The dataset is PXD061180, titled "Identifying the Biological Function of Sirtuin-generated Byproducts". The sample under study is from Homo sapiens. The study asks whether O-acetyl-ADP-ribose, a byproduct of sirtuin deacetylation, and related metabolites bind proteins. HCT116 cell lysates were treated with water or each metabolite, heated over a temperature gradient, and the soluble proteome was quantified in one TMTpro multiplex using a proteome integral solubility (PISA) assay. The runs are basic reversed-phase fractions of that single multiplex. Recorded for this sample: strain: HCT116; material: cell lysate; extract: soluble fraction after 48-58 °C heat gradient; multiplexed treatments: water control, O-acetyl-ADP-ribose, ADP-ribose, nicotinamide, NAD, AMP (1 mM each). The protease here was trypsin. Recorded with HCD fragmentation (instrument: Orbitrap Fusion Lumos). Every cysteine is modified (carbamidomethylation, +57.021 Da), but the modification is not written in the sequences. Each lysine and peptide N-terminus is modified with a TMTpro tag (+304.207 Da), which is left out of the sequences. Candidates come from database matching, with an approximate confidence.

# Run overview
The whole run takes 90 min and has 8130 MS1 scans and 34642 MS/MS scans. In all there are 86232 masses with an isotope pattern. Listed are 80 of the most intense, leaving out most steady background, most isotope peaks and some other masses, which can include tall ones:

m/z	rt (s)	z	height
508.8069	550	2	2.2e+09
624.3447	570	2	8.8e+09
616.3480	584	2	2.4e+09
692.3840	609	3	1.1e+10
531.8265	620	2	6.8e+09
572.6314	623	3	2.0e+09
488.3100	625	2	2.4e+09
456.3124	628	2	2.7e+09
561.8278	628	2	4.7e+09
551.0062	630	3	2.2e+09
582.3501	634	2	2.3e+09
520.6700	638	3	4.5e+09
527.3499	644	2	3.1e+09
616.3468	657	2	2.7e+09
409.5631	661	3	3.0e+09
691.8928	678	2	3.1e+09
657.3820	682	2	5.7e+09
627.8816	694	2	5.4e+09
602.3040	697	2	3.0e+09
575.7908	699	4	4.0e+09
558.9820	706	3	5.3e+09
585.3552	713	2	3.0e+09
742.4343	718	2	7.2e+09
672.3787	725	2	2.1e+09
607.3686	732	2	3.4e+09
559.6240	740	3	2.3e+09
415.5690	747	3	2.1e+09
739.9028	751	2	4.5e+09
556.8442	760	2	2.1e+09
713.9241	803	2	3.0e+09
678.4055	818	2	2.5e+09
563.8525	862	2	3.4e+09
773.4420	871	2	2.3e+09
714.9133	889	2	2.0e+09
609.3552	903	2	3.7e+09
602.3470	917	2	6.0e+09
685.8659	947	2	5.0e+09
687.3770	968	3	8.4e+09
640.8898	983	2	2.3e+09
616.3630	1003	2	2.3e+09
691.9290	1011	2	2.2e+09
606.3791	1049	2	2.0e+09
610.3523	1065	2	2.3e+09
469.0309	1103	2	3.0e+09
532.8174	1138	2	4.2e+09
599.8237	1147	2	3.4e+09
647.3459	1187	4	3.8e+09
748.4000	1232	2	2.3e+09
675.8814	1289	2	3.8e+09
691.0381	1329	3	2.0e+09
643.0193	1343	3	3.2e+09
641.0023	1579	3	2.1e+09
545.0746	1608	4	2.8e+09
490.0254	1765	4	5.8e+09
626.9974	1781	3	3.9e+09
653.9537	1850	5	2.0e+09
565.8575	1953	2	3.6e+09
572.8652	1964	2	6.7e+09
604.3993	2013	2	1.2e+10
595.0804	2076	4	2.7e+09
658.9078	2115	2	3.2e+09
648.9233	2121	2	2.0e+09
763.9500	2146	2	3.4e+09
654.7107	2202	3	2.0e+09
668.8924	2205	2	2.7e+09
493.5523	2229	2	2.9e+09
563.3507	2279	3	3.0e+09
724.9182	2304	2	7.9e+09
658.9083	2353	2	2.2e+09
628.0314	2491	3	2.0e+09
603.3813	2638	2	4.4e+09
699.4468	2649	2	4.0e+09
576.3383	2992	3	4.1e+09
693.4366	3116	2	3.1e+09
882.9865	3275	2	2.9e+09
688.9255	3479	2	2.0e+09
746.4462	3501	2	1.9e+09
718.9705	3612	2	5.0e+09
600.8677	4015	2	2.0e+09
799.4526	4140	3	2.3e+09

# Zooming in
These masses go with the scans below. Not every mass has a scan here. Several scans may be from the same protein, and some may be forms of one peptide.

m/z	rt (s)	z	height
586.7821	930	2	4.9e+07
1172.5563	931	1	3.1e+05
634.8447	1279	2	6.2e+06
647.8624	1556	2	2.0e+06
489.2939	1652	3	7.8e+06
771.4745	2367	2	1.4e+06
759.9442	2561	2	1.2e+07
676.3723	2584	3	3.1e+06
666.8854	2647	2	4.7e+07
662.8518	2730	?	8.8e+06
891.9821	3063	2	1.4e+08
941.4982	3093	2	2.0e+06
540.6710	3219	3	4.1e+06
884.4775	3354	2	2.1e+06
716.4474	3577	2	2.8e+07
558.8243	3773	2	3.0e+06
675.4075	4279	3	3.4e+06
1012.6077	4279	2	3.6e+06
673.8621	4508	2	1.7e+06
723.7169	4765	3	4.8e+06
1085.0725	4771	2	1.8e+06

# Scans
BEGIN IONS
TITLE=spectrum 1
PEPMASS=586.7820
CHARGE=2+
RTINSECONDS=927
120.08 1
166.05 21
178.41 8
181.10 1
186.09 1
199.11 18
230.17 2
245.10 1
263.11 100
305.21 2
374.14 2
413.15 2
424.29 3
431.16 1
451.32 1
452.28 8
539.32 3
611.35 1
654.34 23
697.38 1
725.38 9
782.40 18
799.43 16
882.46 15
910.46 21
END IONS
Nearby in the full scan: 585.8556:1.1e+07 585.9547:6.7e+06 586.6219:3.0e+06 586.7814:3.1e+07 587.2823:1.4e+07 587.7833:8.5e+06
Fragment matches: 166.05 = y1 +M(ox), 263.11 = y2 +P, 452.28 = b1 +F, 539.32 = b2 +S, 654.34 = b3 +D, 725.38 = b4 +A, 782.40 = b5 +G, 910.46 = b6 +Q, 199.11 = y2-CH4SO, 245.10 = y2-H2O, 374.14 = y3-NH3, 431.16 = y4-NH3, 424.29 = a1, 697.38 = a4, 882.46 = a6, 186.09 = int GQ, 120.08 = immonium F, 305.21 = whole tag
Candidates:
1. FSDAGQPM(ox): secure, 99%
Source protein: Nucleosome assembly protein 1-like 1 (NAP1L1, P55209)

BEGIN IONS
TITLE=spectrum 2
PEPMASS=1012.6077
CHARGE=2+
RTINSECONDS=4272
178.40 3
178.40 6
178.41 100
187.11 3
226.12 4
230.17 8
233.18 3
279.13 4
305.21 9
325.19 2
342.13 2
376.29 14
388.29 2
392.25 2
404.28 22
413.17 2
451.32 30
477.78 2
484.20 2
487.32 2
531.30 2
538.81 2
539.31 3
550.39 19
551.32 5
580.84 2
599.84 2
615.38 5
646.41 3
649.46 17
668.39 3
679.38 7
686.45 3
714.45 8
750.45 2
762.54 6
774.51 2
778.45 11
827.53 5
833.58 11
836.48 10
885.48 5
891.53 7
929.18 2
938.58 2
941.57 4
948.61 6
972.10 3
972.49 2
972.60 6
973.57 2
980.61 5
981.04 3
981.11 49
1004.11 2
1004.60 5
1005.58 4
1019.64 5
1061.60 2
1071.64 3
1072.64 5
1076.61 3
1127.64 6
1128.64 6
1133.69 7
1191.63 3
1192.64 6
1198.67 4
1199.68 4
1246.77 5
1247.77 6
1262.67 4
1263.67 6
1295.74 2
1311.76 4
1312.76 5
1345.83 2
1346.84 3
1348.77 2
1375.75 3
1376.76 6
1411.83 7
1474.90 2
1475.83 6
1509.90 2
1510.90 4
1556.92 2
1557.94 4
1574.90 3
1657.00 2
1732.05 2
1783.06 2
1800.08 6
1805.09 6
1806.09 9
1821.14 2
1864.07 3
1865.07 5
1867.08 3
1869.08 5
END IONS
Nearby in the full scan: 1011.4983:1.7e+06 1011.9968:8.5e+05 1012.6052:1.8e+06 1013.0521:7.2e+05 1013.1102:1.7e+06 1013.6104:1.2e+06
Fragment matches: 451.32 = y1 +K, 550.39 = y2 +V, 649.46 = y3 +V, 762.54 = y4 +I, 833.58 = y5 +A, 948.61 = y6 +D, 1019.64 = y7 +A, 1133.69 = y8 +N, 1246.77 = y9 +L, 1345.83 = y10 +V, 404.28 = b1 +V, 551.32 = b2 +M(ox), 679.38 = b3 +Q, 778.45 = b4 +V, 891.53 = b5 +L, 1005.58 = b6 +N, 1076.61 = b7 +A, 1191.63 = b8 +D, 1262.67 = b9 +A, 1375.75 = b10 +I, 615.38 = y9-NH3²⁺, 1556.92 = y12-CH4SO, 487.32 = b2-CH4SO, 714.45 = b4-CH4SO, 827.53 = b5-CH4SO, 941.57 = b6-CH4SO, 1127.64 = b8-CH4SO, 1198.67 = b9-CH4SO, 1311.76 = b10-CH4SO, 1509.90 = b12-CH4SO, 376.29 = a1, 750.45 = a4, 980.61 = p-CH4SO²⁺, 305.21 = whole tag, 1128.64 = b8-CH4SO isotope, 1199.68 = b9-CH4SO isotope, 1247.77 = y9 isotope, 1263.67 = b9 isotope, 1312.76 = b10-CH4SO isotope, 1510.90 = b12-CH4SO isotope, 1557.94 = y12-CH4SO isotope
Candidates:
1. VM(ox)QVLNADAIVVK: secure, 99%
Source protein: Staphylococcal nuclease domain-containing protein 1 (SND1, Q7KZF4)

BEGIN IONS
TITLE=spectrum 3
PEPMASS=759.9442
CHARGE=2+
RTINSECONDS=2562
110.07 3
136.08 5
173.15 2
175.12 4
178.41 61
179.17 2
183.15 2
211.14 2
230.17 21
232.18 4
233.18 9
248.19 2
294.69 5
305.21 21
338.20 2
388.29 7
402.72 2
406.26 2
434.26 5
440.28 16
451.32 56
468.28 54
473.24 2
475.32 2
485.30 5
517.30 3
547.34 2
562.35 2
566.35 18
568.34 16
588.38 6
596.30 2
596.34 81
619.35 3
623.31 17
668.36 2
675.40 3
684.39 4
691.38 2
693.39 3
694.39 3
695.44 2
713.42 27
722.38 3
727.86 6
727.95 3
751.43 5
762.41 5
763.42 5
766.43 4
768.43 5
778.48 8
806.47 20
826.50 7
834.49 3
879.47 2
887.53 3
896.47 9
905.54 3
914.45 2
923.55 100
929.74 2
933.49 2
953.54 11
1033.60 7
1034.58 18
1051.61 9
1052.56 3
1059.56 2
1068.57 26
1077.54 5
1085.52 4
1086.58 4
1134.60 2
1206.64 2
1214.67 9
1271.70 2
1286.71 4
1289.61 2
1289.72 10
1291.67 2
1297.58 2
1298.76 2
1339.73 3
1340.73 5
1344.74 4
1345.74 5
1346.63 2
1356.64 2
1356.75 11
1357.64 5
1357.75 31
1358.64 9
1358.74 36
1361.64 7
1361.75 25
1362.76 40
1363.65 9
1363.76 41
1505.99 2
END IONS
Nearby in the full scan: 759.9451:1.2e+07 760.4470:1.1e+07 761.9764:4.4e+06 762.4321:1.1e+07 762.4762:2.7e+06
Fragment matches: 451.32 = y1 +K, 566.35 = y2 +D, 713.42 = y3 +F, 826.50 = y4 +L, 923.55 = y5 +P, 1051.61 = y6 +Q, 468.28 = b1 +Y, 596.34 = b2 +Q, 693.39 = b3 +P, 806.47 = b4 +L, 953.54 = b5 +F, 1068.57 = b6 +D, 905.54 = y5-H2O, 1033.60 = y6-H2O, 1034.58 = y6-NH3, 517.30 = y6-H2O²⁺, 440.28 = a1, 568.34 = a2, 778.48 = a4, 751.43 = p-NH3²⁺, 183.15 = int PL-CO, 211.14 = int PL, 473.24 = int PLFD, 136.08 = immonium Y, 305.21 = whole tag
Candidates:
1. YQPLFDK: secure, 99%
Source protein: Nucleosome assembly protein 1-like 1 (NAP1L1, P55209) (or a close relative)

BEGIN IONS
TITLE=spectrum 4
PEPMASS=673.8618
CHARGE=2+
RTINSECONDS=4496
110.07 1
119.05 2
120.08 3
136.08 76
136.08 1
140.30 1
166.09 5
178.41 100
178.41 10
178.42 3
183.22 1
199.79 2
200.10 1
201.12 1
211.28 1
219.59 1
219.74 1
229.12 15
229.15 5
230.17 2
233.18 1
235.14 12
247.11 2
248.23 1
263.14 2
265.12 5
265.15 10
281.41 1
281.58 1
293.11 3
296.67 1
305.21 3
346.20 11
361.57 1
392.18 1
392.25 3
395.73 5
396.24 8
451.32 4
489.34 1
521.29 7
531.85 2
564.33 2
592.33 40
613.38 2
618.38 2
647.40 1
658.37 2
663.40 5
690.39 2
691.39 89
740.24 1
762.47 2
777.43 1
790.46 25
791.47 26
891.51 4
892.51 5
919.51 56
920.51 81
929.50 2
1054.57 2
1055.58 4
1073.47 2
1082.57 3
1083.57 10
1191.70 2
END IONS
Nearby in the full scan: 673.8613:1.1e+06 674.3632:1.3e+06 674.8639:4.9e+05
Fragment matches: 166.09 = y1 +F, 265.15 = y2 +V, 392.25 = b1 +S, 521.29 = b2 +E, 592.33 = b3 +A, 691.39 = b4 +V, 790.46 = b5 +V, 919.51 = b6 +E, 1082.57 = b7 +Y, 564.33 = a3, 663.40 = a4, 762.47 = a5, 891.51 = a6, 1054.57 = a7, 201.12 = int VE-CO, 229.12 = int VE, 235.14 = int YV-CO, 263.14 = int YV, 265.12 = int EY-CO, 293.11 = int EY, 392.18 = int VEY, 120.08 = immonium F, 136.08 = immonium Y, 305.21 = whole tag
Candidates:
1. SEAVVEYVF: secure, 99%
Source protein: Staphylococcal nuclease domain-containing protein 1 (SND1, Q7KZF4)

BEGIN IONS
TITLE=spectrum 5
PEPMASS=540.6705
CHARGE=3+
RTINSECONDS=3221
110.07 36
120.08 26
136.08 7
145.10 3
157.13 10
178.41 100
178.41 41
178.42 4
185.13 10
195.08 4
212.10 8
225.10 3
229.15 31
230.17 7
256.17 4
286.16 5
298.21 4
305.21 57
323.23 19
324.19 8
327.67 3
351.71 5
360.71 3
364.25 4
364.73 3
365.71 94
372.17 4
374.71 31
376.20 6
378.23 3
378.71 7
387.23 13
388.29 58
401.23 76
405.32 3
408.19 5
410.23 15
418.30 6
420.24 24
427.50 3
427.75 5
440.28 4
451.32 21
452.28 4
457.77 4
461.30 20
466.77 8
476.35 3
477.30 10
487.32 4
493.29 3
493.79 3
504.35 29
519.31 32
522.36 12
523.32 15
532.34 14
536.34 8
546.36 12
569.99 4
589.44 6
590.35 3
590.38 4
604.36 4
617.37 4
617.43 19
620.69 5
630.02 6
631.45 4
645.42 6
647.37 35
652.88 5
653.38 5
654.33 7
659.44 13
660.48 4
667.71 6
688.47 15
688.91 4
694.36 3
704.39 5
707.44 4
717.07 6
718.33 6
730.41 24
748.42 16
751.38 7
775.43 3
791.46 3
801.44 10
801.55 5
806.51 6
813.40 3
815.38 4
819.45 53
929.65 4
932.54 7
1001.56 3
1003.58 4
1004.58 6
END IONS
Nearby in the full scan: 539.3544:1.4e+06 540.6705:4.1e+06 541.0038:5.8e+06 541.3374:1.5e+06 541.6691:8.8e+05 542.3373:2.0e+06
Fragment matches: nothing assigned
Candidates: unknown

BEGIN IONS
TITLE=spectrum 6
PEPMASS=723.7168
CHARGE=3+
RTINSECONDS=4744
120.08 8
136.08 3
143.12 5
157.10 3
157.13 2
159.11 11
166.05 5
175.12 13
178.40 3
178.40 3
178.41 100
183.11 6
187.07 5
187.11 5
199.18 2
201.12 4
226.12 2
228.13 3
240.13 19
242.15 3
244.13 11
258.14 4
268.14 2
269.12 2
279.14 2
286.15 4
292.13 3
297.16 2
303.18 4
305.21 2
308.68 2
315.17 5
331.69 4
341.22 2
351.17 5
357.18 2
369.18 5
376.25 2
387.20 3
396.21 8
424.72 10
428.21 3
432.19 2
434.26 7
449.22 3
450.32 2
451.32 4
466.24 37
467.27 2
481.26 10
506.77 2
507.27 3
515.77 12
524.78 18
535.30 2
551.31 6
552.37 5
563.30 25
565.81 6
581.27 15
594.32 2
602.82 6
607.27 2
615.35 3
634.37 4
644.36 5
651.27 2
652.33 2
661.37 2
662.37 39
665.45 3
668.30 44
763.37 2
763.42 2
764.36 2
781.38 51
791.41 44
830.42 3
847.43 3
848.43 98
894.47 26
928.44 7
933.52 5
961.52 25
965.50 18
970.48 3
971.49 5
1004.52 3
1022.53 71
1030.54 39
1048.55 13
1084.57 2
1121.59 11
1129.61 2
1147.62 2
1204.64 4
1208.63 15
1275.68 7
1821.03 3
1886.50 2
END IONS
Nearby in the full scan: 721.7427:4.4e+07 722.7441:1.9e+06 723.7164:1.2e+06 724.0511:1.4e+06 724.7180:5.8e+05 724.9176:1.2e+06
Fragment matches: 175.12 = y1 +R, 303.18 = y2 +Q, 466.24 = y3 +Y, 581.27 = y4 +D, 668.30 = y5 +S, 781.38 = y6 +L, 894.47 = y7 +I, 965.50 = y8 +A, 1022.53 = y9 +G, 1121.59 = y10 +V, 1208.63 = y11 +S, 434.26 = b1 +E, 563.30 = b2 +E, 662.37 = b3 +V, 791.41 = b4 +E, 848.43 = b5 +G, 961.52 = b6 +I, 1048.55 = b7 +S, 1147.62 = b8 +V, 1204.64 = b9 +G, 1275.68 = b10 +A, 286.15 = y2-NH3, 449.22 = y3-NH3, 651.27 = y5-NH3, 763.37 = y6-H2O, 764.36 = y6-NH3, 1004.52 = y9-H2O, 644.36 = b3-H2O, 830.42 = b5-H2O, 1030.54 = b7-H2O, 1129.61 = b8-H2O, 535.30 = a2, 634.37 = a3, 763.42 = a4, 933.52 = a6, 157.10 = int VG, 159.11 = int SV-CO, 183.11 = int IS-H2O, 187.07 = int EG, 187.11 = int SV, 201.12 = int IS, 226.12 = int SVG-H2O, 228.13 = int VGA, 240.13 = int GIS-H2O, 242.15 = int GAI, 244.13 = int SVG, 258.14 = int GIS, 292.13 = int YQ, 315.17 = int SVGA, 341.22 = int VGAI, 136.08 = immonium Y, 305.21 = whole tag
Candidates:
1. EEVEGISVGAILSDYQR: secure, 99%
Source protein: Diphthine--ammonia ligase (DPH6, Q7L8W6)

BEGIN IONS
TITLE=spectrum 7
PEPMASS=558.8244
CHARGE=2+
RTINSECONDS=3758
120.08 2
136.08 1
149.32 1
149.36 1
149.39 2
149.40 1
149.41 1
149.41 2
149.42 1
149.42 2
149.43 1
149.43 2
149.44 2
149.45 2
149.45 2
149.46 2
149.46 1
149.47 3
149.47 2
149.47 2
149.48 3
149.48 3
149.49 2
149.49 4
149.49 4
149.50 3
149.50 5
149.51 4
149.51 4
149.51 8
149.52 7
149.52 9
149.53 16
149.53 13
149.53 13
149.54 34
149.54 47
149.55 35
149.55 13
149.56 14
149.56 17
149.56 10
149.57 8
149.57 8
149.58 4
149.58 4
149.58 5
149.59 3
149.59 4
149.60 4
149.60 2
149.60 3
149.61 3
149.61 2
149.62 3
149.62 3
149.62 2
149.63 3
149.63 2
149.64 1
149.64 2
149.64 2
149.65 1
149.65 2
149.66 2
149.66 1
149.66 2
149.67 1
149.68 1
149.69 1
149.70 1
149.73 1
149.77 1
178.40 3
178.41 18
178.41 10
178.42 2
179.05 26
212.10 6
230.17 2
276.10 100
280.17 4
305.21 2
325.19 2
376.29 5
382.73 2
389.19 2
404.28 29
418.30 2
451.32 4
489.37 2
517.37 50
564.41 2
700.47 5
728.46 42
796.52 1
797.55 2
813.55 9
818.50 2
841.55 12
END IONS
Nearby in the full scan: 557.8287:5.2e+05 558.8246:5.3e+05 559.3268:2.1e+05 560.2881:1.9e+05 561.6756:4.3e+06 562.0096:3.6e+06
Fragment matches: 179.05 = y1 +C, 276.10 = y2 +P, 404.28 = b1 +V, 517.37 = b2 +I, 841.55 = b6, 376.29 = a1, 489.37 = a2, 813.55 = a6, 325.19 = int GLPG, 305.21 = whole tag
Candidates:
1. VIGLPGPC: probable, 85%
Source protein: Titin (TTN, Q8WZ42)

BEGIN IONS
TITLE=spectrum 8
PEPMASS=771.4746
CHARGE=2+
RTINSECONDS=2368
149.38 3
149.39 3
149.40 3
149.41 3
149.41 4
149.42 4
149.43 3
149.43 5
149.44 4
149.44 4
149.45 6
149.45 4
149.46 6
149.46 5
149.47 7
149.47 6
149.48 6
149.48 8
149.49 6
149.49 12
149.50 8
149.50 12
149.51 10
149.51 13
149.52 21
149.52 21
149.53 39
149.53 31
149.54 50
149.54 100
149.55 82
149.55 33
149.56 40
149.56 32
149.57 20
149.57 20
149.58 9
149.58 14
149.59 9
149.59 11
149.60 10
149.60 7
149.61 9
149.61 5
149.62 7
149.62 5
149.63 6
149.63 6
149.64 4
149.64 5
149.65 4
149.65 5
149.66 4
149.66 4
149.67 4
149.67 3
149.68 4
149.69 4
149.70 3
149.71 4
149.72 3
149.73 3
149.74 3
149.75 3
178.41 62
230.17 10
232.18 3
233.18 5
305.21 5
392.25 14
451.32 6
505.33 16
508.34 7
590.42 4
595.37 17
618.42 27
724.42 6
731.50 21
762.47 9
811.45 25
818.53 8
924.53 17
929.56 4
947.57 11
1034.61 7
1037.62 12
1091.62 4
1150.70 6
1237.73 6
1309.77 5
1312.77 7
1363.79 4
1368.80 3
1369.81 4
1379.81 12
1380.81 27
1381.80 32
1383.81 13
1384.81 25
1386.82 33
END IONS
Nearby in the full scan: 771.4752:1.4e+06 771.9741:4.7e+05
Fragment matches: 451.32 = y1 +K, 508.34 = y2 +G, 595.37 = y3 +S, 724.42 = y4 +E, 811.45 = y5 +S, 924.53 = y6 +I, 1037.62 = y7 +L, 505.33 = b2 +TV, 618.42 = b3 +L, 731.50 = b4 +I, 818.53 = b5 +S, 947.57 = b6 +E, 1034.61 = b7 +S, 1091.62 = b8 +G, 929.56 = b6-H2O, 590.42 = a3, 762.47 = p-H2O²⁺, 305.21 = whole tag
Candidates:
1. TVLISESGK: uncertain, 60%
2. TVLISSEGK: outside chance, 10%
Two adjacent residues could be the other way round.

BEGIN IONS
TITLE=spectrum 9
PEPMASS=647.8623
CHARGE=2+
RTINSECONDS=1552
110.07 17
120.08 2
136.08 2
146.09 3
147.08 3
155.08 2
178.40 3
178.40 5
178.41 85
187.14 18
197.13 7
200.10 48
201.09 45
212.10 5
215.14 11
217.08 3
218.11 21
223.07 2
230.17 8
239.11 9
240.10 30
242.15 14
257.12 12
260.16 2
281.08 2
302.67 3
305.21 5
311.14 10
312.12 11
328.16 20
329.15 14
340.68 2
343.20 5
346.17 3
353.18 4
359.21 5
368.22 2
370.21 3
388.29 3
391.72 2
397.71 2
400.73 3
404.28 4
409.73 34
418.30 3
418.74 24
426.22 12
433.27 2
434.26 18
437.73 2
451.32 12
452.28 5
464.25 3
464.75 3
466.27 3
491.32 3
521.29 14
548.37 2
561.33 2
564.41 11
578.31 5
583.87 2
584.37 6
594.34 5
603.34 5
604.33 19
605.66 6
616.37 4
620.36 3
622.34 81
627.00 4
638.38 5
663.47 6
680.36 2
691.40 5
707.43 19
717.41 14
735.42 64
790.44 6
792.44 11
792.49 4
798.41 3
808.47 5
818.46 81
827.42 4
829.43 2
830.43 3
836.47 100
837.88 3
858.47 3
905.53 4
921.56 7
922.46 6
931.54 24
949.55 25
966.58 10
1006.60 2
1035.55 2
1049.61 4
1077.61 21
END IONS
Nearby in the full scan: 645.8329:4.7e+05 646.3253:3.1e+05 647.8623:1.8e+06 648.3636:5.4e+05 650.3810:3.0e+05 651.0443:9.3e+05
Fragment matches: 218.11 = y2 +QA, 346.17 = y3 +Q, 434.26 = b1 +E, 521.29 = b2 +S, 622.34 = b3 +T, 735.42 = b4 +I, 836.47 = b5 +T, 949.55 = b6 +L, 1077.61 = b7 +Q, 200.10 = y2-H2O, 201.09 = y2-NH3, 328.16 = y3-H2O, 329.15 = y3-NH3, 604.33 = b3-H2O, 717.41 = b4-H2O, 818.46 = b5-H2O, 931.54 = b6-H2O, 594.34 = a3, 707.43 = a4, 808.47 = a5, 921.56 = a6, 1049.61 = a7, 187.14 = int TI-CO, 197.13 = int TI-H2O, 215.14 = int TI, 242.15 = int LQ, 257.12 = int QQ, 343.20 = int TLQ, 370.21 = int LQQ, 305.21 = whole tag
Candidates:
1. ESTITLQQA: secure, 99%
Source protein: Oligoribonuclease, mitochondrial (REXO2, Q9Y3B8)

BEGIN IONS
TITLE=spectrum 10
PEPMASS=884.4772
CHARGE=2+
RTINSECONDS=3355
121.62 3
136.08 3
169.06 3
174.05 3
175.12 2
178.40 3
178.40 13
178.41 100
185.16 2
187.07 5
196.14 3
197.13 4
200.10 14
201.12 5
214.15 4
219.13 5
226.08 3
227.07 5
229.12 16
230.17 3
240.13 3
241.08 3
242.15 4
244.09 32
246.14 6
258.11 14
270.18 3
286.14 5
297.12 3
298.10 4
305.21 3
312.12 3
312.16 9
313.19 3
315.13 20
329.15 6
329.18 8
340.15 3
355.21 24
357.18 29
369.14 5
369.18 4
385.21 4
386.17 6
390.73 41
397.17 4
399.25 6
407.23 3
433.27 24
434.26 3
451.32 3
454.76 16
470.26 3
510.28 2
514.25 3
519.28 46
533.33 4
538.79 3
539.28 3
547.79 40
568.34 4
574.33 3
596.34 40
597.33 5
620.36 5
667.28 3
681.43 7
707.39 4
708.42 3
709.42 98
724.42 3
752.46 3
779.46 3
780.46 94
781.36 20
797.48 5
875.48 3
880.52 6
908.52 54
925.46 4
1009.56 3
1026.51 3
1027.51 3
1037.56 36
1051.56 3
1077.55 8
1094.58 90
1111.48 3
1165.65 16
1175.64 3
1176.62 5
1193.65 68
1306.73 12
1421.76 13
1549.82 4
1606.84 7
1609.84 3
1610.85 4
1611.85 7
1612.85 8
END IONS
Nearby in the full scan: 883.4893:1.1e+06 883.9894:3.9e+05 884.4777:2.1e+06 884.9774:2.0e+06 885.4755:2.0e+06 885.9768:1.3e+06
Fragment matches: 219.13 = y2 +IS, 433.27 = b1 +Q, 596.34 = b2 +Y, 709.42 = b3 +L, 780.46 = b4 +A, 908.52 = b5 +Q, 1037.56 = b6 +E, 1094.58 = b7 +G, 1193.65 = b8 +V, 1306.73 = b9 +I, 1421.76 = b10 +D, 1549.82 = b11 +Q, 201.12 = y2-H2O, 329.18 = y3-H2O, 1077.55 = b7-NH3, 1175.64 = b8-H2O, 1176.62 = b8-NH3, 568.34 = a2, 681.43 = a3, 752.46 = a4, 880.52 = a5, 1009.56 = a6, 1165.65 = a8, 169.06 = int EG-H2O, 187.07 = int EG, 200.10 = int AQ, 214.15 = int QI-CO, 229.12 = int ID, 242.15 = int QI, 244.09 = int DQ, 258.11 = int QE, 270.18 = int GVI, 286.14 = int EGV, 297.12 = int QEG-H2O, 313.19 = int LAQ, 315.13 = int QEG, 329.15 = int AQE, 357.18 = int IDQ, 385.21 = int GVID, 386.17 = int AQEG, 470.26 = int IDQI, 136.08 = immonium Y, 305.21 = whole tag
Candidates:
1. QYLAQEGVIDQIS: secure, 99%
Source protein: 26S proteasome non-ATPase regulatory subunit 5 (PSMD5, Q16401)

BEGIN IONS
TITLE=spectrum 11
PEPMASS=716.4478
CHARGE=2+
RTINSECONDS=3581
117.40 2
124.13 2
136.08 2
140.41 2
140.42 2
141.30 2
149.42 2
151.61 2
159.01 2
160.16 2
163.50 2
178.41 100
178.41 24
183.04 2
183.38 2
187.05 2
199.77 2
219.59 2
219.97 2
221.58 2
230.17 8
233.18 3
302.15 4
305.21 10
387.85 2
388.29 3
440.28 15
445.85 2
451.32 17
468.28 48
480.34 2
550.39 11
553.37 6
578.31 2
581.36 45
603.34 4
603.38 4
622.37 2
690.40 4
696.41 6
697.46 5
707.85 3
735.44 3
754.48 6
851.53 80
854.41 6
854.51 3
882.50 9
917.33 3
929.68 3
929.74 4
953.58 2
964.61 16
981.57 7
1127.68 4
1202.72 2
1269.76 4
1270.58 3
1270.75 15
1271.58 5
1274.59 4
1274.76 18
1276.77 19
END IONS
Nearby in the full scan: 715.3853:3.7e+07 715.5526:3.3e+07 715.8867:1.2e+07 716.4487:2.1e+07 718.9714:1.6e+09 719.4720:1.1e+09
Fragment matches: 451.32 = y1 +K, 550.39 = y2 +V, 697.46 = y3 +F, 754.48 = y4 +G, 851.53 = y5 +P, 964.61 = y6 +L, 468.28 = b1 +Y, 581.36 = b2 +L, 735.44 = b4 +PG, 882.50 = b5 +F, 981.57 = b6 +V, 440.28 = a1, 553.37 = a2, 854.51 = a5, 953.58 = a6, 302.15 = int PGF, 136.08 = immonium Y, 305.21 = whole tag
Candidates:
1. YLPGFVK: secure, 99%
Source protein: 26S proteasome non-ATPase regulatory subunit 5 (PSMD5, Q16401)

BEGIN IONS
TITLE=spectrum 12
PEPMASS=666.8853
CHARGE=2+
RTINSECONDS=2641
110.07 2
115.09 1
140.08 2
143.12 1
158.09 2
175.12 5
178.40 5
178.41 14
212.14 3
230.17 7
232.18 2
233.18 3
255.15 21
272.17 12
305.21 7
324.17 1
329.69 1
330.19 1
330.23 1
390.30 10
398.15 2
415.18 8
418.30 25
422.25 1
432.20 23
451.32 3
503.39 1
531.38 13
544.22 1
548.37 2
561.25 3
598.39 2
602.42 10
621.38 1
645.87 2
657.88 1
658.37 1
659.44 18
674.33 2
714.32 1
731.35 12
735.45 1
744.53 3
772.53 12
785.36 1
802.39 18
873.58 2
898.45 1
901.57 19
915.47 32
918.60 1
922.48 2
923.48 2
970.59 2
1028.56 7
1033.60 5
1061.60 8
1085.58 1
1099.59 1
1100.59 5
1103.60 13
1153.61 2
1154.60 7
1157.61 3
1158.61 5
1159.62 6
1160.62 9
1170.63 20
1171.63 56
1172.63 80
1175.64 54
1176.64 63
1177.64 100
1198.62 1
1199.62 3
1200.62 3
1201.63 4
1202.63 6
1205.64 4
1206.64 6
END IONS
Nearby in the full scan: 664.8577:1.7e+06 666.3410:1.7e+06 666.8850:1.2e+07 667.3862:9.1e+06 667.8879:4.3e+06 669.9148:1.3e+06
Fragment matches: 175.12 = y1 +R, 272.17 = y2 +P, 432.20 = y3 +C, 561.25 = y4 +E, 674.33 = y5 +I, 731.35 = y6 +G, 802.39 = y7 +A, 915.47 = y8 +L, 418.30 = b1 +L, 531.38 = b2 +L, 602.42 = b3 +A, 659.44 = b4 +G, 772.53 = b5 +I, 901.57 = b6 +E, 1061.60 = b7 +C, 158.09 = y1-NH3, 255.15 = y2-NH3, 415.18 = y3-NH3, 544.22 = y4-NH3, 714.32 = y6-NH3, 785.36 = y7-NH3, 898.45 = y8-NH3, 390.30 = a1, 503.39 = a2, 744.53 = a5, 873.58 = a6, 1033.60 = a7, 657.88 = p-H2O²⁺, 658.37 = p-NH3²⁺, 305.21 = whole tag
Candidates:
1. LLAGIECPR: secure, 99%
Source protein: Staphylococcal nuclease domain-containing protein 1 (SND1, Q7KZF4)

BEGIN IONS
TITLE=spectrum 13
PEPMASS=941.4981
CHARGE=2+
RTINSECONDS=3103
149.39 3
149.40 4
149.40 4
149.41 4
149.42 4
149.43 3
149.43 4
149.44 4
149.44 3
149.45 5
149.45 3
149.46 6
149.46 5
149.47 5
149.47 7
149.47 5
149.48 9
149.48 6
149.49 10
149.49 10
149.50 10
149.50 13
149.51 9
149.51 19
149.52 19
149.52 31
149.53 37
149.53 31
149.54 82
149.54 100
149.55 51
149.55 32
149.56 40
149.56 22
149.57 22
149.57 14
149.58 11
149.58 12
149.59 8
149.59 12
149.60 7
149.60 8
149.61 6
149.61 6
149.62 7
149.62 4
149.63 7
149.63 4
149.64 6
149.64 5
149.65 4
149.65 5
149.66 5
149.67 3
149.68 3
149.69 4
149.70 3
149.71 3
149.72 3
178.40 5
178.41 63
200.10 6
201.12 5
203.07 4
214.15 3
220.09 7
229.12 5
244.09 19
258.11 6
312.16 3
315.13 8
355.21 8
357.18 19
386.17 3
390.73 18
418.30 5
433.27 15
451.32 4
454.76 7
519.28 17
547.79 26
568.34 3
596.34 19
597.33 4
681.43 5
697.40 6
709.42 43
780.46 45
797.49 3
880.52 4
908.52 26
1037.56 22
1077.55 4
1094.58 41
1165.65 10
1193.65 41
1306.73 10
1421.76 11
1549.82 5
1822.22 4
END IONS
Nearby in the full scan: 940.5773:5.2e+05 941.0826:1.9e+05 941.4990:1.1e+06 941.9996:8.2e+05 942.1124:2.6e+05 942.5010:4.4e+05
Relative to scan 10, this peptide measures about 114.04 Da heavier. The peaks in common include scan 10's b4, b5, b6, b7, b8, b9, b10 and b11.
Fragment matches: 220.09 = y2 +SN, 433.27 = b1 +Q, 596.34 = b2 +Y, 709.42 = b3 +L, 780.46 = b4 +A, 908.52 = b5 +Q, 1037.56 = b6 +E, 1094.58 = b7 +G, 1193.65 = b8 +V, 1306.73 = b9 +I, 1421.76 = b10 +D, 1549.82 = b11 +Q, 203.07 = y2-NH3, 1077.55 = b7-NH3, 568.34 = a2, 681.43 = a3, 880.52 = a5, 1165.65 = a8, 315.13 = int QEG, 357.18 = int IDQ, 386.17 = int AQEG
Candidates:
1. QYLAQEGVIDQISN: secure, 99%
Source protein: 26S proteasome non-ATPase regulatory subunit 5 (PSMD5, Q16401)

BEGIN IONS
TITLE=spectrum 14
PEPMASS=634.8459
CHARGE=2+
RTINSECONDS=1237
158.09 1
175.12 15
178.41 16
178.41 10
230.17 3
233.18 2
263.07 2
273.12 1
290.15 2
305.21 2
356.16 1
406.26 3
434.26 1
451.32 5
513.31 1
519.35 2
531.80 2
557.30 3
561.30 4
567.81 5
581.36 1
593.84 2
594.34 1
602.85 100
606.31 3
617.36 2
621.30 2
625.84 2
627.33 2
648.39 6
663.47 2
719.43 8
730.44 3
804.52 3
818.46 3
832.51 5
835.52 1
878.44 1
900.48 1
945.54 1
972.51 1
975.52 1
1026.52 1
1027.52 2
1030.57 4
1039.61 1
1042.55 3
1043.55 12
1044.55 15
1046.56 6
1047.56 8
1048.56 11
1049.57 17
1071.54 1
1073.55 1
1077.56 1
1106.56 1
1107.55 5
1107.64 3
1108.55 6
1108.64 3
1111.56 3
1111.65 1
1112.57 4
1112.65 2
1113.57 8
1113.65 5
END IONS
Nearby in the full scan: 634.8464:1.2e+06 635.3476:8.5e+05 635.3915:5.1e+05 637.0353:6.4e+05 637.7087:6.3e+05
Fragment matches: 175.12 = y1 +R, 290.15 = y2 +D, 621.30 = y5 +ALM(ox), 406.26 = b1 +T, 519.35 = b2 +I, 648.39 = b3 +E, 719.43 = b4 +A, 832.51 = b5 +L, 158.09 = y1-NH3, 273.12 = y2-NH3, 557.30 = y5-CH4SO, 1030.57 = b7-CH4SO, 804.52 = a5, 602.85 = p-CH4SO²⁺, 625.84 = p-H2O²⁺, 305.21 = whole tag
Candidates:
1. TIEALM(ox)DR: probable, 90%
Source protein: Small ribosomal subunit protein bS6m (MRPS6, P82932)

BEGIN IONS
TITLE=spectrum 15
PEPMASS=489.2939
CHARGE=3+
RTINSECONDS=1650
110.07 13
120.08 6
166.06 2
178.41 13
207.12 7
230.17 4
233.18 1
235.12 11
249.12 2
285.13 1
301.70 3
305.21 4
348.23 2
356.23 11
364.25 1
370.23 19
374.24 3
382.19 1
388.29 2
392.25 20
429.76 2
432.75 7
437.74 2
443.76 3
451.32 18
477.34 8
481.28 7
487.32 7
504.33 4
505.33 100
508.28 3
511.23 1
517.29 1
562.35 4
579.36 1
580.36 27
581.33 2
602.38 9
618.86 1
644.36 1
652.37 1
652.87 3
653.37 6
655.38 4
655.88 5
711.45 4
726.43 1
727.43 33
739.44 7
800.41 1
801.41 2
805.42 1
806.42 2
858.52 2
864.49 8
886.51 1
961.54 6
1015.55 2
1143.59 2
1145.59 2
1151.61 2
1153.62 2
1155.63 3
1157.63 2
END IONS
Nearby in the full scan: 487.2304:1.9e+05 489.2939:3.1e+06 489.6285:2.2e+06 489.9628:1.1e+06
Fragment matches: 451.32 = y1 +K, 580.36 = y2 +E, 727.43 = y3 +F, 864.49 = y4 +H, 432.75 = y4²⁺, 961.54 = y5 +P, 481.28 = y5²⁺, 392.25 = b1 +S, 505.33 = b2 +L, 602.38 = b3 +P, 739.44 = b4 +H, 370.23 = b4²⁺, 886.51 = b5 +F, 443.76 = b5²⁺, 1015.55 = b6 +E, 508.28 = b6²⁺, 562.35 = y2-H2O, 487.32 = b2-H2O, 364.25 = a1, 477.34 = a2, 711.45 = a4, 858.52 = a5, 207.12 = int PH-CO, 235.12 = int PH, 285.13 = int HF, 382.19 = int PHF, 511.23 = int PHFE, 110.07 = immonium H, 120.08 = immonium F, 305.21 = whole tag
Candidates:
1. SLPHFEK: secure, 99%
Source protein: DNA-directed RNA polymerase III subunit RPC1 (POLR3A, O14802)

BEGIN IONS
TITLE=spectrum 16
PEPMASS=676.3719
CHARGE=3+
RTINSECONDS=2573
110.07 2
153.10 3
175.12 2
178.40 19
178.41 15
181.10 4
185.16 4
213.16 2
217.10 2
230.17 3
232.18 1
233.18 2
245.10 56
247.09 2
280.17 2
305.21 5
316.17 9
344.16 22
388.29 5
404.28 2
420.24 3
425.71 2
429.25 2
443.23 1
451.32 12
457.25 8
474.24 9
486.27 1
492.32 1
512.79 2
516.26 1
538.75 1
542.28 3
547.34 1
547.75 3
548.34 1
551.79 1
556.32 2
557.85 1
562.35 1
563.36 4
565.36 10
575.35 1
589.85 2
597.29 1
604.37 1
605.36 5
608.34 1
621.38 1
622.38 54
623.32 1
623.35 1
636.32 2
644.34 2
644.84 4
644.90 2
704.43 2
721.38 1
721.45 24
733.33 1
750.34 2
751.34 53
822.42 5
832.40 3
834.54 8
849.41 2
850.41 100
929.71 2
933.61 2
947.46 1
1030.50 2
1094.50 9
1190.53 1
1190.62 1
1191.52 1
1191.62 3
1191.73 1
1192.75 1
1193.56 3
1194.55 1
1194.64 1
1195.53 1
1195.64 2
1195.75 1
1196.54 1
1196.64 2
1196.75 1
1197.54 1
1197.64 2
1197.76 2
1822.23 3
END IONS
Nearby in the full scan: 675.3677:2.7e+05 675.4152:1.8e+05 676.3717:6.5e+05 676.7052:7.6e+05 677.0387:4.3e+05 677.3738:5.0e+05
Fragment matches: 451.32 = y1 +K, 565.36 = y2 +N, 622.38 = y3 +G, 721.45 = y4 +V, 834.54 = y5 +L, 933.61 = y6 +V, 420.24 = b1 +D, 636.32 = b3 +SE, 751.34 = b4 +D, 850.41 = b5 +V, 947.46 = b6 +P, 1094.50 = b7 +M(ox), 1193.56 = b8 +V, 548.34 = y2-NH3, 604.37 = y3-H2O, 605.36 = y3-NH3, 704.43 = y4-NH3, 733.33 = b4-H2O, 832.40 = b5-H2O, 1030.50 = b7-CH4SO, 822.42 = a5, 185.16 = int VL-CO, 213.16 = int VL, 217.10 = int PM(ox)-CO, 245.10 = int PM(ox), 344.16 = int VPM(ox), 443.23 = int VPM(ox)V, 457.25 = int PM(ox)VL, 556.32 = int PM(ox)VLV, 305.21 = whole tag
Candidates:
1. DSEDVPM(ox)VLVGNK: secure, 99%
Source protein: GTPase KRas (KRAS, P01116)

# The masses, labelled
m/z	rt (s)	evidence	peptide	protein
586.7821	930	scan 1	FSDAGQPM(ox)	NAP1L1
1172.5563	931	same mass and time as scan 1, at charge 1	FSDAGQPM(ox)	NAP1L1
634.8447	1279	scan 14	TIEALM(ox)DR	MRPS6
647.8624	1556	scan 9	ESTITLQQA	REXO2
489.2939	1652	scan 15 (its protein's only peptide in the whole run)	SLPHFEK	POLR3A (rests on one peptide)
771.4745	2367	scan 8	TVLISESGK (uncertain)	-
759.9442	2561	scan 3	YQPLFDK	NAP1L1 (or a close relative)
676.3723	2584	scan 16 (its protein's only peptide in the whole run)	DSEDVPM(ox)VLVGNK	KRAS (rests on one peptide)
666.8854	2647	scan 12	LLAGIECPR	SND1
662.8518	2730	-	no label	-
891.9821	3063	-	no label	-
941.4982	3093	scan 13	QYLAQEGVIDQISN	PSMD5
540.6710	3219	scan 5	no label	-
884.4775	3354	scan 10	QYLAQEGVIDQIS	PSMD5
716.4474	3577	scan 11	YLPGFVK	PSMD5
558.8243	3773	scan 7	VIGLPGPC	TTN
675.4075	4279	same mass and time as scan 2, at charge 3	VM(ox)QVLNADAIVVK	SND1
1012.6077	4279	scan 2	VM(ox)QVLNADAIVVK	SND1
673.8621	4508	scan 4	SEAVVEYVF	SND1
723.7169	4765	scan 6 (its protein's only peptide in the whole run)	EEVEGISVGAILSDYQR	DPH6 (rests on one peptide)
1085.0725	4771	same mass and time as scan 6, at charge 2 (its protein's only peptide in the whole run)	EEVEGISVGAILSDYQR	DPH6 (rests on one peptide)

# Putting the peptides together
- Scans 1 and 3: 2 peptides of Nucleosome assembly protein 1-like 1 (NAP1L1, P55209). These scans cover residues 110-116 and 203-210 of its 391 residues. 1 of the peptides could also come from a close relative.
- Scans 2, 4 and 12: 3 peptides of Staphylococcal nuclease domain-containing protein 1 (SND1, Q7KZF4). These scans cover residues 347-359, 527-535 and 554-562 of its 910 residues.
- Scans 10, 11 and 13: 3 peptides of 26S proteasome non-ATPase regulatory subunit 5 (PSMD5, Q16401). These scans cover residues 242-255 and 269-275 of its 504 residues.